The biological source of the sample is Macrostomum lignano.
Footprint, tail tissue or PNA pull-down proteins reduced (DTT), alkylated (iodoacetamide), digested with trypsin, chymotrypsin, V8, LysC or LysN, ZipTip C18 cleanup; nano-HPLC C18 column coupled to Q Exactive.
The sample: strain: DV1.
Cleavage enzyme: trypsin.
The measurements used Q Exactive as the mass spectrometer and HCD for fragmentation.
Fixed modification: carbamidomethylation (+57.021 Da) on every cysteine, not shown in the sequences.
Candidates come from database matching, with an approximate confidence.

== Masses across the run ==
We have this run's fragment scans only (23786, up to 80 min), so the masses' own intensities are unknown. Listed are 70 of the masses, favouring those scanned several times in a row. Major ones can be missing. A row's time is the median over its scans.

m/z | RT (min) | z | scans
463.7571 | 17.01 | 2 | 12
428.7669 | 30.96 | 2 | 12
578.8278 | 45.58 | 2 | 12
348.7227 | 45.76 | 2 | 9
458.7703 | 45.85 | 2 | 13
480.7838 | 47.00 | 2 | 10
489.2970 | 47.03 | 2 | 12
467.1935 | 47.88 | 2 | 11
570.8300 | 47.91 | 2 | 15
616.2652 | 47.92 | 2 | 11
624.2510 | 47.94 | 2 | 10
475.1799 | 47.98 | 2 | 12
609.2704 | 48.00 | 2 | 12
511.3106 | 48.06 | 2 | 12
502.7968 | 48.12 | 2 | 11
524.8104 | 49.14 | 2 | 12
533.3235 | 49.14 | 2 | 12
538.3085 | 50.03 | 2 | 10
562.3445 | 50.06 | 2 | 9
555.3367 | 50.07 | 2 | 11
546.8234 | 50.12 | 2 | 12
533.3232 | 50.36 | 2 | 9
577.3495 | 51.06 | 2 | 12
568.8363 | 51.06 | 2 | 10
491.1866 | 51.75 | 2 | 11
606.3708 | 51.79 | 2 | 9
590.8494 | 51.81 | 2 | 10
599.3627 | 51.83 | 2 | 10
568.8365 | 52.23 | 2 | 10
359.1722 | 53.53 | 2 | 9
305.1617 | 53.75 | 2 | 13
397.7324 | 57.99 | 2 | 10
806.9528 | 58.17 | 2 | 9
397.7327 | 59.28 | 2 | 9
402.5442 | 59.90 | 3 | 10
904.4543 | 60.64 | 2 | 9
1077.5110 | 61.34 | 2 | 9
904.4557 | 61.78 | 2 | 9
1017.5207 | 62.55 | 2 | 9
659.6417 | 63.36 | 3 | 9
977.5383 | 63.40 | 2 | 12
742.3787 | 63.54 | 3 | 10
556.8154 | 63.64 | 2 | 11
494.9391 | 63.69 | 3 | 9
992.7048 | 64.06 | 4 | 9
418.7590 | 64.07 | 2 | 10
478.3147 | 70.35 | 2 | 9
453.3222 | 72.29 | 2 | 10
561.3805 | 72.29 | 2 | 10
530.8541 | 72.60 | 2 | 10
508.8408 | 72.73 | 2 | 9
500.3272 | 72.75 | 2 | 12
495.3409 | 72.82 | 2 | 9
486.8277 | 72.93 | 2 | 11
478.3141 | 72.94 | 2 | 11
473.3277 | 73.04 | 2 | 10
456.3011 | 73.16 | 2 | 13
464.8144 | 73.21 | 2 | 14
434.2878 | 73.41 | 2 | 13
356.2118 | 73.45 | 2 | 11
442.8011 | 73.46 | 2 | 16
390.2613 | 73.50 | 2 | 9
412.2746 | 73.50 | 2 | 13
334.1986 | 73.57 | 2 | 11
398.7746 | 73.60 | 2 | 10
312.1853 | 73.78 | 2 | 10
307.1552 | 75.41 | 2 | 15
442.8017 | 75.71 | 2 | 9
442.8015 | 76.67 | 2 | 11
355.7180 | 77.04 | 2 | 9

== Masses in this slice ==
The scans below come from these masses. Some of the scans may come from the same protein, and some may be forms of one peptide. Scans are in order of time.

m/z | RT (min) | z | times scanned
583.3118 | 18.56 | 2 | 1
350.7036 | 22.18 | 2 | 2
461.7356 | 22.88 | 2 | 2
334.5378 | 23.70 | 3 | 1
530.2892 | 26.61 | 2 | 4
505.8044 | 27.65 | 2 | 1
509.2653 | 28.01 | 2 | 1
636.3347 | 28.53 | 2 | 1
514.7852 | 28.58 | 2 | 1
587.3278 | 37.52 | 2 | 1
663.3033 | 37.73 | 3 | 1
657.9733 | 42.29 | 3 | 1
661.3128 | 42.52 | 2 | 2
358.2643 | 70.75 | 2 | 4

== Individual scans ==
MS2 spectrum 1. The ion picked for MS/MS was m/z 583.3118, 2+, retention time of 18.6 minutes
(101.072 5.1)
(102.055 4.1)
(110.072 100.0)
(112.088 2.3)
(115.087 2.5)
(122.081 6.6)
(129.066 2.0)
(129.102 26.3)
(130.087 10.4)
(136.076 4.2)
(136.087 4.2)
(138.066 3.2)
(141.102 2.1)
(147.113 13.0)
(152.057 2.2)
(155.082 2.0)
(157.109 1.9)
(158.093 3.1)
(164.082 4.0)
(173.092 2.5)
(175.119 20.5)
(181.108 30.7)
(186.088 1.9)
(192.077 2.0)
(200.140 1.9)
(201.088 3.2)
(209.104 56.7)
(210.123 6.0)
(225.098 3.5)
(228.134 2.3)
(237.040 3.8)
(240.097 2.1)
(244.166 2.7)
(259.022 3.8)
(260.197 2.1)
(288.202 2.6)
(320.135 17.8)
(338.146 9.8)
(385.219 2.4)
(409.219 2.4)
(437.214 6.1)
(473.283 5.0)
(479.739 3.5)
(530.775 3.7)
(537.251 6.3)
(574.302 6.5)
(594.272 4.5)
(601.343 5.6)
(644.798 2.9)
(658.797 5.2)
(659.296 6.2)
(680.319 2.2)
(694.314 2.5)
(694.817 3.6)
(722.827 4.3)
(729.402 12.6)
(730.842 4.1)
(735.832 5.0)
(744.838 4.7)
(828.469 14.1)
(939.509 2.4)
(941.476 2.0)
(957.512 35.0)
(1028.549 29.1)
ID: HAEVQQANLR
Estimated probability: 90%
From: Beta'-coat protein (BOX15_Mlig008776g2, A0A267EXK6)
Annotation:
m/z 101.072: Imm-Q
m/z 102.055: Imm-E
m/z 110.072: Imm-H
m/z 112.088: Imm-R-NH3
m/z 157.109: y_1-H2O
m/z 158.093: y_1-NH3
m/z 173.092: internal AE-CO
m/z 175.119: y_1
m/z 181.108: a_2
m/z 186.088: internal AN
m/z 200.140: internal VQ-CO
m/z 201.088: internal AE
m/z 209.104: b_2
m/z 228.134: internal VQ
m/z 288.202: y_2
m/z 320.135: b_3-H2O
m/z 338.146: b_3
m/z 385.219: y_3-NH3
m/z 409.219: a_4
m/z 437.214: b_4
m/z 473.283: y_4
m/z 574.302: precursor-H2O++
m/z 601.343: y_5
m/z 729.402: y_6
m/z 828.469: y_7
m/z 939.509: y_8-H2O
m/z 957.512: y_8
m/z 1028.549: y_9

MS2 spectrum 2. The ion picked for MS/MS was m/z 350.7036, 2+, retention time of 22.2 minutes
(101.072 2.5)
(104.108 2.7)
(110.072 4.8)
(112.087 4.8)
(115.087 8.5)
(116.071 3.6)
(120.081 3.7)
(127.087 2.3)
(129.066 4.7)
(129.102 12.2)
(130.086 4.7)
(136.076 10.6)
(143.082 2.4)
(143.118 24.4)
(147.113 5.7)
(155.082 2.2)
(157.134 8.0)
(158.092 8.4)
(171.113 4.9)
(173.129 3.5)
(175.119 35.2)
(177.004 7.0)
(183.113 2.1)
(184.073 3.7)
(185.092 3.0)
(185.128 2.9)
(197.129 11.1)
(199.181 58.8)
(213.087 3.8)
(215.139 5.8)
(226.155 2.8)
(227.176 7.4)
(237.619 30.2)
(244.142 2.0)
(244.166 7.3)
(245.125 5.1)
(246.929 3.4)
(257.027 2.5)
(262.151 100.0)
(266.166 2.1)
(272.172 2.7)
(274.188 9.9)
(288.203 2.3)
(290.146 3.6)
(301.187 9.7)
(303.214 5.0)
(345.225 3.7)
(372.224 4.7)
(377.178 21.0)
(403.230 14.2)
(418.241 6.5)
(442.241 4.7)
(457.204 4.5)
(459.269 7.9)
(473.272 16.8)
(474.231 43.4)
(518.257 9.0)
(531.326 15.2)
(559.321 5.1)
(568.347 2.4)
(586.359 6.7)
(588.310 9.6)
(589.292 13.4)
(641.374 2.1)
ID: LGASAPGK
Estimated probability: 40%
From: Down syndrome cell adhesion molecule-like protein Dscam2 (A0A1I8H9K4), if the peptide is right
Annotation:
m/z 129.102: y_1-H2O
m/z 130.086: y_1-NH3
m/z 143.118: a_2
m/z 147.113: y_1
m/z 171.113: b_2
m/z 301.187: y_3
m/z 372.224: y_4

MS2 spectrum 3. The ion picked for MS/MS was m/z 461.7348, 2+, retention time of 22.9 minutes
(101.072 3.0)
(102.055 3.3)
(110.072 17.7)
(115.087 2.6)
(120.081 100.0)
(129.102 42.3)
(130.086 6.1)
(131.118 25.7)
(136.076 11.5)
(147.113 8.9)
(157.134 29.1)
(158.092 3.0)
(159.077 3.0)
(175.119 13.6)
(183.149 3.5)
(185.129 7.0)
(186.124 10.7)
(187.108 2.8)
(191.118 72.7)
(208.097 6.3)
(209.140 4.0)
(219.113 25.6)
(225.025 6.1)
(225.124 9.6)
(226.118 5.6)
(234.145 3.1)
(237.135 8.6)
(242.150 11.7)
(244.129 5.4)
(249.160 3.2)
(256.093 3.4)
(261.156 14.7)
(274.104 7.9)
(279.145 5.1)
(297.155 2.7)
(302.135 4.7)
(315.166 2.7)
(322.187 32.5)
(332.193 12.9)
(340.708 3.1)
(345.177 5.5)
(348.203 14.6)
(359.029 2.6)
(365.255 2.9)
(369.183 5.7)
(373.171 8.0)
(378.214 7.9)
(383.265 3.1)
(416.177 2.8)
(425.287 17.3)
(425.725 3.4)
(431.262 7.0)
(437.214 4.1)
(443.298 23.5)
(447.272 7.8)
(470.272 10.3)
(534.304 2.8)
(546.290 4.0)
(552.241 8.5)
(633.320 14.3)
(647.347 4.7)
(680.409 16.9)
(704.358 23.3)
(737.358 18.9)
ID: AFASDVANK
Estimated probability: 99%
From: Medium-chain specific acyl-CoA dehydrogenase, mitochondrial (BOX15_Mlig008533g1, A0A267EL50)
Annotation:
m/z 120.081: Imm-F
m/z 129.102: y_1-H2O
m/z 130.086: y_1-NH3
m/z 147.113: y_1
m/z 191.118: a_2
m/z 219.113: b_2
m/z 244.129: y_2-NH3
m/z 256.093: internal ASD-H2O
m/z 261.156: y_2
m/z 274.104: internal ASD
m/z 302.135: internal SDV
m/z 315.166: y_3-NH3
m/z 332.193: y_3
m/z 373.171: internal ASDV
m/z 431.262: y_4
m/z 546.290: y_5
m/z 633.320: y_6
m/z 704.358: y_7

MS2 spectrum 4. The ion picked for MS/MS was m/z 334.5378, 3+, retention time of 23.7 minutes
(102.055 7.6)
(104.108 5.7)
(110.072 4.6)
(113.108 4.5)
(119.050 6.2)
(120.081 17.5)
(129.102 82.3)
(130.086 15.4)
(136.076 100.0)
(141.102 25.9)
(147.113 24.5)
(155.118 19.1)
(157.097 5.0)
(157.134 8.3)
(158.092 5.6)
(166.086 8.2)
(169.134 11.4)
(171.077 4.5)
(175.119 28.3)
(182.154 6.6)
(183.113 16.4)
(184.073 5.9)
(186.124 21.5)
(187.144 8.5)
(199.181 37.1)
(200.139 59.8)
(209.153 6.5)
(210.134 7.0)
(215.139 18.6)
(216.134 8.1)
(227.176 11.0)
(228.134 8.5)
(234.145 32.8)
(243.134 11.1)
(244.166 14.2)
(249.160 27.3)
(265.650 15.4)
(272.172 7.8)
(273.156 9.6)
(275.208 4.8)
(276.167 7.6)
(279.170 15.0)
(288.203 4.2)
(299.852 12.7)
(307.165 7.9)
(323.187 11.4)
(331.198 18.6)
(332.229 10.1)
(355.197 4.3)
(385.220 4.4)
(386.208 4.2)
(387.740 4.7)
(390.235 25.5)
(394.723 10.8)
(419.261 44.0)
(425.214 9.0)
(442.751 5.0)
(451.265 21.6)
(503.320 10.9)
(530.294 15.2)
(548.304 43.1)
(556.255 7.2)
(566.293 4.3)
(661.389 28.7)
ID: NIILESGKK
Estimated probability: 99%
From: UspA domain-containing protein (BOX15_Mlig016470g1, A0A267FNF3)
Annotation:
m/z 102.055: Imm-E
m/z 129.102: y_1-H2O
m/z 130.086: y_1-NH3
m/z 147.113: y_1
m/z 200.139: a_2
m/z 210.134: y_4++
m/z 228.134: b_2
m/z 265.650: y_5-H2O++
m/z 273.156: internal SGK
m/z 275.208: y_2
m/z 331.198: y_6++
m/z 332.229: y_3
m/z 387.740: y_7++
m/z 419.261: y_4
m/z 530.294: y_5-H2O
m/z 548.304: y_5
m/z 661.389: y_6

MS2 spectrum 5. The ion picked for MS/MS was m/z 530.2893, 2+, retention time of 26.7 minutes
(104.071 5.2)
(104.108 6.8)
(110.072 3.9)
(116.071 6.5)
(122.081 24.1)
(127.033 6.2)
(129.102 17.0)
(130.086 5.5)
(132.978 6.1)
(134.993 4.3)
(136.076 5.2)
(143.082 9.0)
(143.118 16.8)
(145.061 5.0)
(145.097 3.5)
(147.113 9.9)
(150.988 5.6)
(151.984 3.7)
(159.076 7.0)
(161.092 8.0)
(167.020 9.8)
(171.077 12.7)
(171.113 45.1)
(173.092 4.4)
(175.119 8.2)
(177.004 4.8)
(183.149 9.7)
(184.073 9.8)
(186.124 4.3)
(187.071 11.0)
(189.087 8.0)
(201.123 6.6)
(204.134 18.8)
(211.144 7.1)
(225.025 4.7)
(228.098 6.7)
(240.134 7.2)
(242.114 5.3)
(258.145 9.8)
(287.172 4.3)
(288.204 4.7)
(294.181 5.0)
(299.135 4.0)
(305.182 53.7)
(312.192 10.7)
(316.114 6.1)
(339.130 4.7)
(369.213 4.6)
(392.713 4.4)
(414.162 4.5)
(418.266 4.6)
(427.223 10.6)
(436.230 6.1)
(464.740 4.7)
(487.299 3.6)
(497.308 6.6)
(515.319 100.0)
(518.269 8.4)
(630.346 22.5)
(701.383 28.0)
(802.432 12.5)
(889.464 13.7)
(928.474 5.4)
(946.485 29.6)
ID: LGSTADPITGK
Estimated probability: 99%
From: Cytochrome c oxidase subunit (A0A1I8GM94)
Annotation:
m/z 129.102: y_1-H2O
m/z 130.086: y_1-NH3
m/z 143.118: a_2
m/z 145.061: internal GS
m/z 145.097: internal TA-CO
m/z 147.113: y_1
m/z 159.076: internal TG
m/z 161.092: internal ST-CO
m/z 171.077: internal ST-H2O
m/z 171.113: b_2
m/z 173.092: internal TA
m/z 183.149: internal PI-CO
m/z 186.124: y_2-H2O
m/z 187.071: internal AD
m/z 189.087: internal ST
m/z 204.134: y_2
m/z 211.144: internal PI
m/z 240.134: b_3-H2O
m/z 258.145: b_3
m/z 287.172: y_3-H2O
m/z 294.181: internal PIT-H2O
m/z 305.182: y_3
m/z 312.192: internal PIT
m/z 369.213: internal PITG
m/z 392.713: y_8-H2O++
m/z 418.266: y_4
m/z 436.230: y_9-H2O++
m/z 464.740: y_10-H2O++
m/z 497.308: y_5-H2O
m/z 515.319: y_5
m/z 630.346: y_6
m/z 701.383: y_7
m/z 802.432: y_8
m/z 889.464: y_9
m/z 928.474: y_10-H2O
m/z 946.485: y_10

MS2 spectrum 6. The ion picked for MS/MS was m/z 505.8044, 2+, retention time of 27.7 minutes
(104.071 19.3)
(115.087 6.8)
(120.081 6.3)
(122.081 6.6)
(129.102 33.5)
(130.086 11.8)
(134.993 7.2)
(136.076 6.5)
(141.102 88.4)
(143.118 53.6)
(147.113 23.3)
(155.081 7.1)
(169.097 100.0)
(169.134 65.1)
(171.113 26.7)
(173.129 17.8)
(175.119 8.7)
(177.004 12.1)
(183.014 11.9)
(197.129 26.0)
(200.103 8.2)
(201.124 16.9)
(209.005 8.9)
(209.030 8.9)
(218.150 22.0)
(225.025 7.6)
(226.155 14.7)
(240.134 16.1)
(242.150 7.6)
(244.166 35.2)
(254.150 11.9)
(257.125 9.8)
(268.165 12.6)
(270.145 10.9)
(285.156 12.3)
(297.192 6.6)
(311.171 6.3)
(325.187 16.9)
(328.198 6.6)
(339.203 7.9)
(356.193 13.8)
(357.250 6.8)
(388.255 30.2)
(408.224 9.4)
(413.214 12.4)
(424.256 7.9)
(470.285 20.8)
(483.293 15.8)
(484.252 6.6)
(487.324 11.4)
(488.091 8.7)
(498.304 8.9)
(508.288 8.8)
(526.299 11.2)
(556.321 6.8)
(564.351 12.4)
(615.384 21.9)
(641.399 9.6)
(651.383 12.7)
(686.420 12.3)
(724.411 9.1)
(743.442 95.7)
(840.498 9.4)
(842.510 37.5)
ID: APVGAGAVGIAK
Estimated probability: 99%
From: Medium-chain specific acyl-CoA dehydrogenase, mitochondrial (BOX15_Mlig008533g1, A0A267EL50)
Annotation:
m/z 129.102: y_1-H2O
m/z 130.086: y_1-NH3
m/z 141.102: a_2
m/z 143.118: internal AV-CO
m/z 147.113: y_1
m/z 169.097: b_2
m/z 169.134: internal PV-CO
m/z 171.113: internal AV
m/z 197.129: internal PV
m/z 200.103: internal AGA
m/z 201.124: y_2-NH3
m/z 218.150: y_2
m/z 242.150: internal GIA
m/z 254.150: internal PVG
m/z 257.125: internal GAGA
m/z 268.165: b_3
m/z 285.156: internal VGAG
m/z 297.192: a_4
m/z 325.187: b_4
m/z 388.255: y_4
m/z 470.285: y_11++
m/z 487.324: y_5
m/z 615.384: y_7
m/z 686.420: y_8
m/z 743.442: y_9
m/z 842.510: y_10

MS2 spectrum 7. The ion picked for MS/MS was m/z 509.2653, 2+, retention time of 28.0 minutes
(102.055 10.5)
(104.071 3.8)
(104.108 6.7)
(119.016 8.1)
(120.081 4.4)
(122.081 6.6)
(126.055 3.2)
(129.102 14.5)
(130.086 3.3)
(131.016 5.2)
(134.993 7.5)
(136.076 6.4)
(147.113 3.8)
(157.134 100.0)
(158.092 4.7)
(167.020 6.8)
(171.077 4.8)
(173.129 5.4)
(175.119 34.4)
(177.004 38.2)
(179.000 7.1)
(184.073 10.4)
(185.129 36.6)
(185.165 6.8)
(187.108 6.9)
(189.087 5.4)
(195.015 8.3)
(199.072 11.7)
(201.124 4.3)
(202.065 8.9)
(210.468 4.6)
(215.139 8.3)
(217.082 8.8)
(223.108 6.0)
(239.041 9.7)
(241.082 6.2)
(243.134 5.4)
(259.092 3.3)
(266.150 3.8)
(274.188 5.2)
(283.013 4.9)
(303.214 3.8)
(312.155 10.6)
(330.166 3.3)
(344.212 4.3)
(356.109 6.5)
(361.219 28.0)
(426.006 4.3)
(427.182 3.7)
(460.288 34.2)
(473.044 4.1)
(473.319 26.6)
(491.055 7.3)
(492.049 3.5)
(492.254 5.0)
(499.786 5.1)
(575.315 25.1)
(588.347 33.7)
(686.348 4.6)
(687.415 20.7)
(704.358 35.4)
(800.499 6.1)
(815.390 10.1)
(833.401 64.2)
ID: ALEEDVSVR
Estimated probability: 99%
From: UspA domain-containing protein (BOX15_Mlig016470g1, A0A267FNF3)
Annotation:
m/z 102.055: Imm-E
m/z 157.134: a_2
m/z 158.092: y_1-NH3
m/z 175.119: y_1
m/z 185.129: b_2
m/z 187.108: internal VS
m/z 215.139: internal LE-CO
m/z 241.082: internal EE-H2O
m/z 243.134: internal LE
m/z 259.092: internal EE
m/z 274.188: y_2
m/z 361.219: y_3
m/z 460.288: y_4
m/z 575.315: y_5
m/z 686.348: y_6-H2O
m/z 704.358: y_6
m/z 815.390: y_7-H2O
m/z 833.401: y_7

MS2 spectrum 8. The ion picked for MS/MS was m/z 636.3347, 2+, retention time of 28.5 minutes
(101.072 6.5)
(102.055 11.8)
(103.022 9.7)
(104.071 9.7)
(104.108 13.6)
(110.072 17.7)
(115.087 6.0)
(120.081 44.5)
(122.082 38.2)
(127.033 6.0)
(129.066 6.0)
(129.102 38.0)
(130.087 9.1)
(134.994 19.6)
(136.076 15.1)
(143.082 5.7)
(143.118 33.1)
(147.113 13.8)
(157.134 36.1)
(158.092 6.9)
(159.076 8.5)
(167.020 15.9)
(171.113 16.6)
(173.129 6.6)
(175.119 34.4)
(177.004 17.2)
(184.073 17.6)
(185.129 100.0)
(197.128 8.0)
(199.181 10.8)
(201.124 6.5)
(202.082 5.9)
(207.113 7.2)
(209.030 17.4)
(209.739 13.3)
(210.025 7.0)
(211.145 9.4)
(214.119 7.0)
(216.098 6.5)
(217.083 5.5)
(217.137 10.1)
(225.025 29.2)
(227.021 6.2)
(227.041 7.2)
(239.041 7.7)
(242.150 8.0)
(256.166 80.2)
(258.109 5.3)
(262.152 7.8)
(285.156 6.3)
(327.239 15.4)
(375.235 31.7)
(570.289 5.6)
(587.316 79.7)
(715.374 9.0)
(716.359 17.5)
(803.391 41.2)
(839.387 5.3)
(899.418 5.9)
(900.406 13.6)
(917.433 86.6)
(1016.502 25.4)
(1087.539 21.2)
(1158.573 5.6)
ID: LAAVNSEPDISR
Estimated probability: 99%
From: NADH dehydrogenase [ubiquinone] 1 alpha subcomplex subunit 5 (BOX15_Mlig014547g1, A0A267DFS9)
Annotation:
m/z 102.055: Imm-E
m/z 115.087: internal AA-CO
m/z 143.082: internal AA
m/z 143.118: internal AV-CO
m/z 157.134: a_2
m/z 158.092: y_1-NH3
m/z 171.113: internal AV
m/z 173.129: internal IS-CO
m/z 175.119: y_1
m/z 184.073: internal NS-H2O
m/z 185.129: b_2
m/z 201.124: internal IS
m/z 202.082: internal NS
m/z 214.119: internal VN
m/z 217.083: internal SE
m/z 242.150: internal AAV
m/z 256.166: b_3
m/z 262.152: y_2
m/z 285.156: internal AVN
m/z 375.235: y_3
m/z 570.289: y_5-NH3
m/z 587.316: y_5
m/z 716.359: y_6
m/z 803.391: y_7
m/z 899.418: y_8-H2O
m/z 900.406: y_8-NH3
m/z 917.433: y_8
m/z 1016.502: y_9
m/z 1087.539: y_10
m/z 1158.573: y_11

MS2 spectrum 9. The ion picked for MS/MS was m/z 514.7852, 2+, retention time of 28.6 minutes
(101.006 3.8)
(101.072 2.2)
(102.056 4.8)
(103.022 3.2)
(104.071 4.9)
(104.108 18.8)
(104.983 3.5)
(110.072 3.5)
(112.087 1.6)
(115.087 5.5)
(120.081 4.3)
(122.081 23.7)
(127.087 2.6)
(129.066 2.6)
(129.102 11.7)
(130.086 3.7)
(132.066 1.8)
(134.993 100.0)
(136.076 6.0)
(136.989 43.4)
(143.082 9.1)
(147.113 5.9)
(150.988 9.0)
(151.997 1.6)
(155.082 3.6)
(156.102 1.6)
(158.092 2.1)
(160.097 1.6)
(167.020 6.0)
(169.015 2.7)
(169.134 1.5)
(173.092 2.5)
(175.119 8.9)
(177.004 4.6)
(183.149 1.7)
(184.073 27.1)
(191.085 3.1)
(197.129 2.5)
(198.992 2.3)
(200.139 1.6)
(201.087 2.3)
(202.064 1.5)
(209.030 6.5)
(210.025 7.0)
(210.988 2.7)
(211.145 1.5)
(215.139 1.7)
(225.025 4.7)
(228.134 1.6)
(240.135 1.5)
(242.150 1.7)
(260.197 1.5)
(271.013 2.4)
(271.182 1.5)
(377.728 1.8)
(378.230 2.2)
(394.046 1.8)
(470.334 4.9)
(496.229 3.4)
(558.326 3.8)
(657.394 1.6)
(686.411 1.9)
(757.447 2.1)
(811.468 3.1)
ID: AAEASEPLLK
Estimated probability: 85%
From: ribonucleoside-diphosphate reductase (BOX15_Mlig028001g2, A0A267GIH9)
Annotation:
m/z 102.056: Imm-E
m/z 115.087: a_2
m/z 129.102: y_1-H2O
m/z 130.086: y_1-NH3
m/z 143.082: b_2
m/z 147.113: y_1
m/z 260.197: y_2
m/z 470.334: y_4
m/z 686.411: y_6
m/z 757.447: y_7

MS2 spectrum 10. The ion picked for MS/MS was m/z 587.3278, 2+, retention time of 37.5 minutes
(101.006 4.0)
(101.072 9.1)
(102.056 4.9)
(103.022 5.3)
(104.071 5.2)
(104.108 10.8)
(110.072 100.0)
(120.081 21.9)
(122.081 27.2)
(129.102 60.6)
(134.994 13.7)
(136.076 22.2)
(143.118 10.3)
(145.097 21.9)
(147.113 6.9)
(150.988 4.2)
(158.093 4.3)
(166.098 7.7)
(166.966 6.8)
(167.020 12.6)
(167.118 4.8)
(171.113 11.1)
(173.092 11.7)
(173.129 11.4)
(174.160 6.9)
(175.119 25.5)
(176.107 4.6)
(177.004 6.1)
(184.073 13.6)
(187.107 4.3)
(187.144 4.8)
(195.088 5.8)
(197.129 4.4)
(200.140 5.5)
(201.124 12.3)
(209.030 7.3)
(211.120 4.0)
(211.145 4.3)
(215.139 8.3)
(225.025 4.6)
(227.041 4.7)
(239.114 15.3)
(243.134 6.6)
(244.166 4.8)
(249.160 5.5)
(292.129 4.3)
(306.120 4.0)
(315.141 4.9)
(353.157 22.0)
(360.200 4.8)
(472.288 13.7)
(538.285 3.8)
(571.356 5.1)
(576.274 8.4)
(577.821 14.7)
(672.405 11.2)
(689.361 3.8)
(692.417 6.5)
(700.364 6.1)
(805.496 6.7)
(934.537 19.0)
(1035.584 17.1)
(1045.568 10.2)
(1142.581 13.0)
ID: HTEIYQILR via the M+1 peak
Estimated probability: 99%
From: WSC domain-containing protein (A0A1I8FX32)
Annotation:
m/z 101.072: Imm-Q
m/z 102.056: Imm-E
m/z 110.072: Imm-H
m/z 136.076: Imm-Y
m/z 158.093: y_1-NH3
m/z 175.119: y_1
m/z 211.120: a_2
m/z 239.114: b_2
m/z 577.821: precursor-H2O++
m/z 692.417: y_5
m/z 805.496: y_6
m/z 934.537: y_7
m/z 1035.584: y_8

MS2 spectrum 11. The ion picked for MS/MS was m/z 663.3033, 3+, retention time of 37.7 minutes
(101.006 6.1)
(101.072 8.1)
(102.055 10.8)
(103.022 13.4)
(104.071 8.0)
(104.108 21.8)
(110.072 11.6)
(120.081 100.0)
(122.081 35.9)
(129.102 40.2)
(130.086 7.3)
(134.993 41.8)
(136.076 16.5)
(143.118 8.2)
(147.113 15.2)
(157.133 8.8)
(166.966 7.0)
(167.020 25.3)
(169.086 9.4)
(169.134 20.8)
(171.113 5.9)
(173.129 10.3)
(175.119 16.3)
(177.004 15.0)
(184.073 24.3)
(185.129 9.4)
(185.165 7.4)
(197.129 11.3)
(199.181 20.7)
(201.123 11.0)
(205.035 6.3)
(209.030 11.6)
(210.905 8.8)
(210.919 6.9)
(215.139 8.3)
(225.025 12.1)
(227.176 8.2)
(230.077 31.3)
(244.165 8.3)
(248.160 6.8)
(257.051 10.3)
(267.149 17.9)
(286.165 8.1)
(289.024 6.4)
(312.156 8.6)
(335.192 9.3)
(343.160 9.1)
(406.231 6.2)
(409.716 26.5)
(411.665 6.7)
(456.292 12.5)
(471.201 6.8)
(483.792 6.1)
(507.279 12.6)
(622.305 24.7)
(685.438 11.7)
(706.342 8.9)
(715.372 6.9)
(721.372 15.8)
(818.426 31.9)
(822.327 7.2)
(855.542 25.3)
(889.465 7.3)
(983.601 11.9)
ID: FFM[Oxidation]QHDFEAPVDTASTK via the M+1 peak
Estimated probability: 98%
From: Cytochrome c oxidase subunit (A0A1I8GM94)
Annotation:
m/z 101.072: Imm-Q
m/z 102.055: Imm-E
m/z 110.072: Imm-H
m/z 120.081: Imm-F
m/z 129.102: y_1-H2O
m/z 130.086: y_1-NH3
m/z 147.113: y_1
m/z 248.160: y_2
m/z 267.149: a_2
m/z 312.156: internal PVD
m/z 335.192: y_3
m/z 406.231: y_4
m/z 409.716: y_8++
m/z 411.665: b_6++
m/z 507.279: y_5
m/z 622.305: y_6
m/z 721.372: y_7
m/z 818.426: y_8
m/z 822.327: b_6
m/z 889.465: y_9

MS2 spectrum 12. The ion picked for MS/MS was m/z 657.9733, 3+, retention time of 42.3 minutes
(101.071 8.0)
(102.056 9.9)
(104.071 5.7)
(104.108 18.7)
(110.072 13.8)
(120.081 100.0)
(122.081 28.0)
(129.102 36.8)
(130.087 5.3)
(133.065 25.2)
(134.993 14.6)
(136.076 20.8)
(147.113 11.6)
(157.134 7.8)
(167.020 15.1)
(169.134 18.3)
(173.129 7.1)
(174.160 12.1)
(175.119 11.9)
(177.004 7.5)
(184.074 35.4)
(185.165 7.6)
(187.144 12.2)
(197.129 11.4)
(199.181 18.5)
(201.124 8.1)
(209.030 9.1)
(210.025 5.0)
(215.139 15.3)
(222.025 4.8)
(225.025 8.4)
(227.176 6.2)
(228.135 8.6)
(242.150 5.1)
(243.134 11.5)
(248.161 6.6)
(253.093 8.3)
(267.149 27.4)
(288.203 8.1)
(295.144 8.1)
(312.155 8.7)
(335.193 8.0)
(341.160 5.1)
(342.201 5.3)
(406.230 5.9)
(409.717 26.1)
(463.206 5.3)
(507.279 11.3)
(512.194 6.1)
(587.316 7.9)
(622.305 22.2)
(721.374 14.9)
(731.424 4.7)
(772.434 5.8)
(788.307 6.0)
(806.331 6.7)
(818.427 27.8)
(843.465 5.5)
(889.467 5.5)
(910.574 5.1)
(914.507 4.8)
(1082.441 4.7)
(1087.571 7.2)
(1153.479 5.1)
ID: FFMQHDFEAPVDTASTK via the M+1 peak
Estimated probability: 99%
From: Cytochrome c oxidase subunit (A0A1I8GM94)
Annotation:
m/z 101.071: Imm-Q
m/z 102.056: Imm-E
m/z 110.072: Imm-H
m/z 120.081: Imm-F
m/z 129.102: y_1-H2O
m/z 130.087: y_1-NH3
m/z 147.113: y_1
m/z 248.161: y_2
m/z 267.149: a_2
m/z 295.144: b_2
m/z 312.155: internal PVD
m/z 335.193: y_3
m/z 406.230: y_4
m/z 409.717: y_8++
m/z 507.279: y_5
m/z 512.194: internal MQHD
m/z 622.305: y_6
m/z 721.374: y_7
m/z 806.331: b_6
m/z 818.427: y_8
m/z 889.467: y_9
m/z 1082.441: b_8
m/z 1153.479: b_9

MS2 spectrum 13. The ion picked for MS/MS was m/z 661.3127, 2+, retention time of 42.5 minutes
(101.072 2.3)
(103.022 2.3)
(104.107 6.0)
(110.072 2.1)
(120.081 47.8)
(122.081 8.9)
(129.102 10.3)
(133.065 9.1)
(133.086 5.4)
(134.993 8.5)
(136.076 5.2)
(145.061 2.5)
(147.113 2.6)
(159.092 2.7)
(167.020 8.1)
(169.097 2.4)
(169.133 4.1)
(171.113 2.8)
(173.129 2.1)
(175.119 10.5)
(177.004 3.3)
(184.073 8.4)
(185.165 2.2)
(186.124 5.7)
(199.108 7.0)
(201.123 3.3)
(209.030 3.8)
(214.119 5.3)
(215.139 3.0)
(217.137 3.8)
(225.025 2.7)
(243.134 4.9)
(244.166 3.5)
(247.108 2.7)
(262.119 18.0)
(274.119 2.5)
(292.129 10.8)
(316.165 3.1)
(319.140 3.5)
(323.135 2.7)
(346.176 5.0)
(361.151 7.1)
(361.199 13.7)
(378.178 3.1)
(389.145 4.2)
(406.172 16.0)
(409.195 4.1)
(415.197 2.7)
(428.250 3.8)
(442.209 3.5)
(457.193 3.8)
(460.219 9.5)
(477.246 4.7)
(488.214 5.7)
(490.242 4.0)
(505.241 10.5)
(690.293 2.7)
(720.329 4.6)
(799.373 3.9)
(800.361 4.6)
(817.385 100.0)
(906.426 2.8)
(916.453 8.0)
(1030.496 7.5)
ID: SGFNVPTEEWR
Estimated probability: 99%
From: UspA domain-containing protein (BOX15_Mlig016470g1, A0A267FNF3)
Annotation:
m/z 120.081: Imm-F
m/z 145.061: b_2
m/z 159.092: Imm-W
m/z 171.113: internal PT-CO
m/z 175.119: y_1
m/z 186.124: internal NV-CO
m/z 199.108: internal PT
m/z 214.119: internal NV
m/z 262.119: internal FN
m/z 274.119: b_3-H2O
m/z 292.129: b_3
m/z 319.140: internal GFN
m/z 361.199: y_2
m/z 378.178: a_4
m/z 389.145: b_4-NH3
m/z 406.172: b_4
m/z 409.195: y_6++
m/z 457.193: internal PTEE
m/z 477.246: a_5
m/z 488.214: b_5-NH3
m/z 490.242: y_3
m/z 505.241: b_5
m/z 720.329: y_5
m/z 799.373: y_6-H2O
m/z 800.361: y_6-NH3
m/z 817.385: y_6
m/z 916.453: y_7
m/z 1030.496: y_8

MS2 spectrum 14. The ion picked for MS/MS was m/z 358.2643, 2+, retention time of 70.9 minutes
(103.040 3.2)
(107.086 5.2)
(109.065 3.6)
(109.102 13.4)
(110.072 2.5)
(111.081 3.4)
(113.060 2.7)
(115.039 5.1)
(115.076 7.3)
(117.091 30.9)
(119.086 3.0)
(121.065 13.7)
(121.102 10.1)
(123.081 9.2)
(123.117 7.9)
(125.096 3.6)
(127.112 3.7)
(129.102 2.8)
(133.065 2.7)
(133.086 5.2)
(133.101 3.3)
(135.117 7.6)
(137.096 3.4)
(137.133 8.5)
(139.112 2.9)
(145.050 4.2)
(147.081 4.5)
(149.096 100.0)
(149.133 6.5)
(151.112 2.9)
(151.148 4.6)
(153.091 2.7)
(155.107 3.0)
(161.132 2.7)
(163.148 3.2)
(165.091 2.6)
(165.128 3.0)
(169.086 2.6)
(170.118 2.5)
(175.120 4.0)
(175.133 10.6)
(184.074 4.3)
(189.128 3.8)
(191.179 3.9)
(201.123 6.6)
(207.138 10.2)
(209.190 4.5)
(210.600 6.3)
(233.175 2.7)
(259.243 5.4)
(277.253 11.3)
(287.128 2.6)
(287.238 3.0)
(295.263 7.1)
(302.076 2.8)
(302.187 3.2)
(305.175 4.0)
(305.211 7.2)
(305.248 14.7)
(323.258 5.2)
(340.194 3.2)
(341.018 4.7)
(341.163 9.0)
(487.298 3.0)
ID: not identified

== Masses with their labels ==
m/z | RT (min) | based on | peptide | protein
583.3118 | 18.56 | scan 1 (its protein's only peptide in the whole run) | HAEVQQANLR | Beta'-coat protein (A0A267EXK6) (rests on one peptide)
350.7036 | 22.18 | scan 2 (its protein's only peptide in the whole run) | LGASAPGK (only a guess) | Down syndrome cell adhesion molecule-like protein Dscam2 (A0A1I8H9K4), if the peptide is right (rests on one peptide)
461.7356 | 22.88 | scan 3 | AFASDVANK | Medium-chain specific acyl-CoA dehydrogenase, mitochondrial (A0A267EL50)
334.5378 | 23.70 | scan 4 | NIILESGKK | UspA domain-containing protein (A0A267FNF3)
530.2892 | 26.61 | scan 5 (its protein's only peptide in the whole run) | LGSTADPITGK | Cytochrome c oxidase subunit (A0A1I8GM94) (rests on one peptide)
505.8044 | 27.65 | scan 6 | APVGAGAVGIAK | Medium-chain specific acyl-CoA dehydrogenase, mitochondrial (A0A267EL50)
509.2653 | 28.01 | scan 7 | ALEEDVSVR | UspA domain-containing protein (A0A267FNF3)
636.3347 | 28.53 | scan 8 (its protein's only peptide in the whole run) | LAAVNSEPDISR | NADH dehydrogenase [ubiquinone] 1 alpha subcomplex subunit 5 (A0A267DFS9) (rests on one peptide)
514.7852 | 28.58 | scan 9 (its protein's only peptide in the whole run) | AAEASEPLLK | ribonucleoside-diphosphate reductase (A0A267GIH9) (rests on one peptide)
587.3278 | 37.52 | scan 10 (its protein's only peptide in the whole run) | HTEIYQILR via the M+1 peak | WSC domain-containing protein (A0A1I8FX32) (rests on one peptide)
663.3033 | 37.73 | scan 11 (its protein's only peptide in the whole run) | FFM[Oxidation]QHDFEAPVDTASTK via the M+1 peak | Cytochrome c oxidase subunit (A0A1I8GM94) (rests on one peptide)
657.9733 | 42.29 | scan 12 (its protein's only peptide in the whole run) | FFMQHDFEAPVDTASTK via the M+1 peak | Cytochrome c oxidase subunit (A0A1I8GM94) (rests on one peptide)
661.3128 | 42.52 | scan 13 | SGFNVPTEEWR | UspA domain-containing protein (A0A267FNF3)
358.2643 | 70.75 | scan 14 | unknown | -

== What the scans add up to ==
- Scans 3 and 6: 2 peptides of Medium-chain specific acyl-CoA dehydrogenase, mitochondrial (BOX15_Mlig008533g1, A0A267EL50). These scans cover residues 276-287 and 353-361 of its 418 residues.
- Scans 4, 7 and 13: 3 peptides of UspA domain-containing protein (BOX15_Mlig016470g1, A0A267FNF3). These scans cover residues 52-71 and 74-82 of its 170 residues.
- Scans 5, 11 and 12: 2 peptides of Cytochrome c oxidase subunit (A0A1I8GM94). These scans cover residues 8-35 of its 108 residues.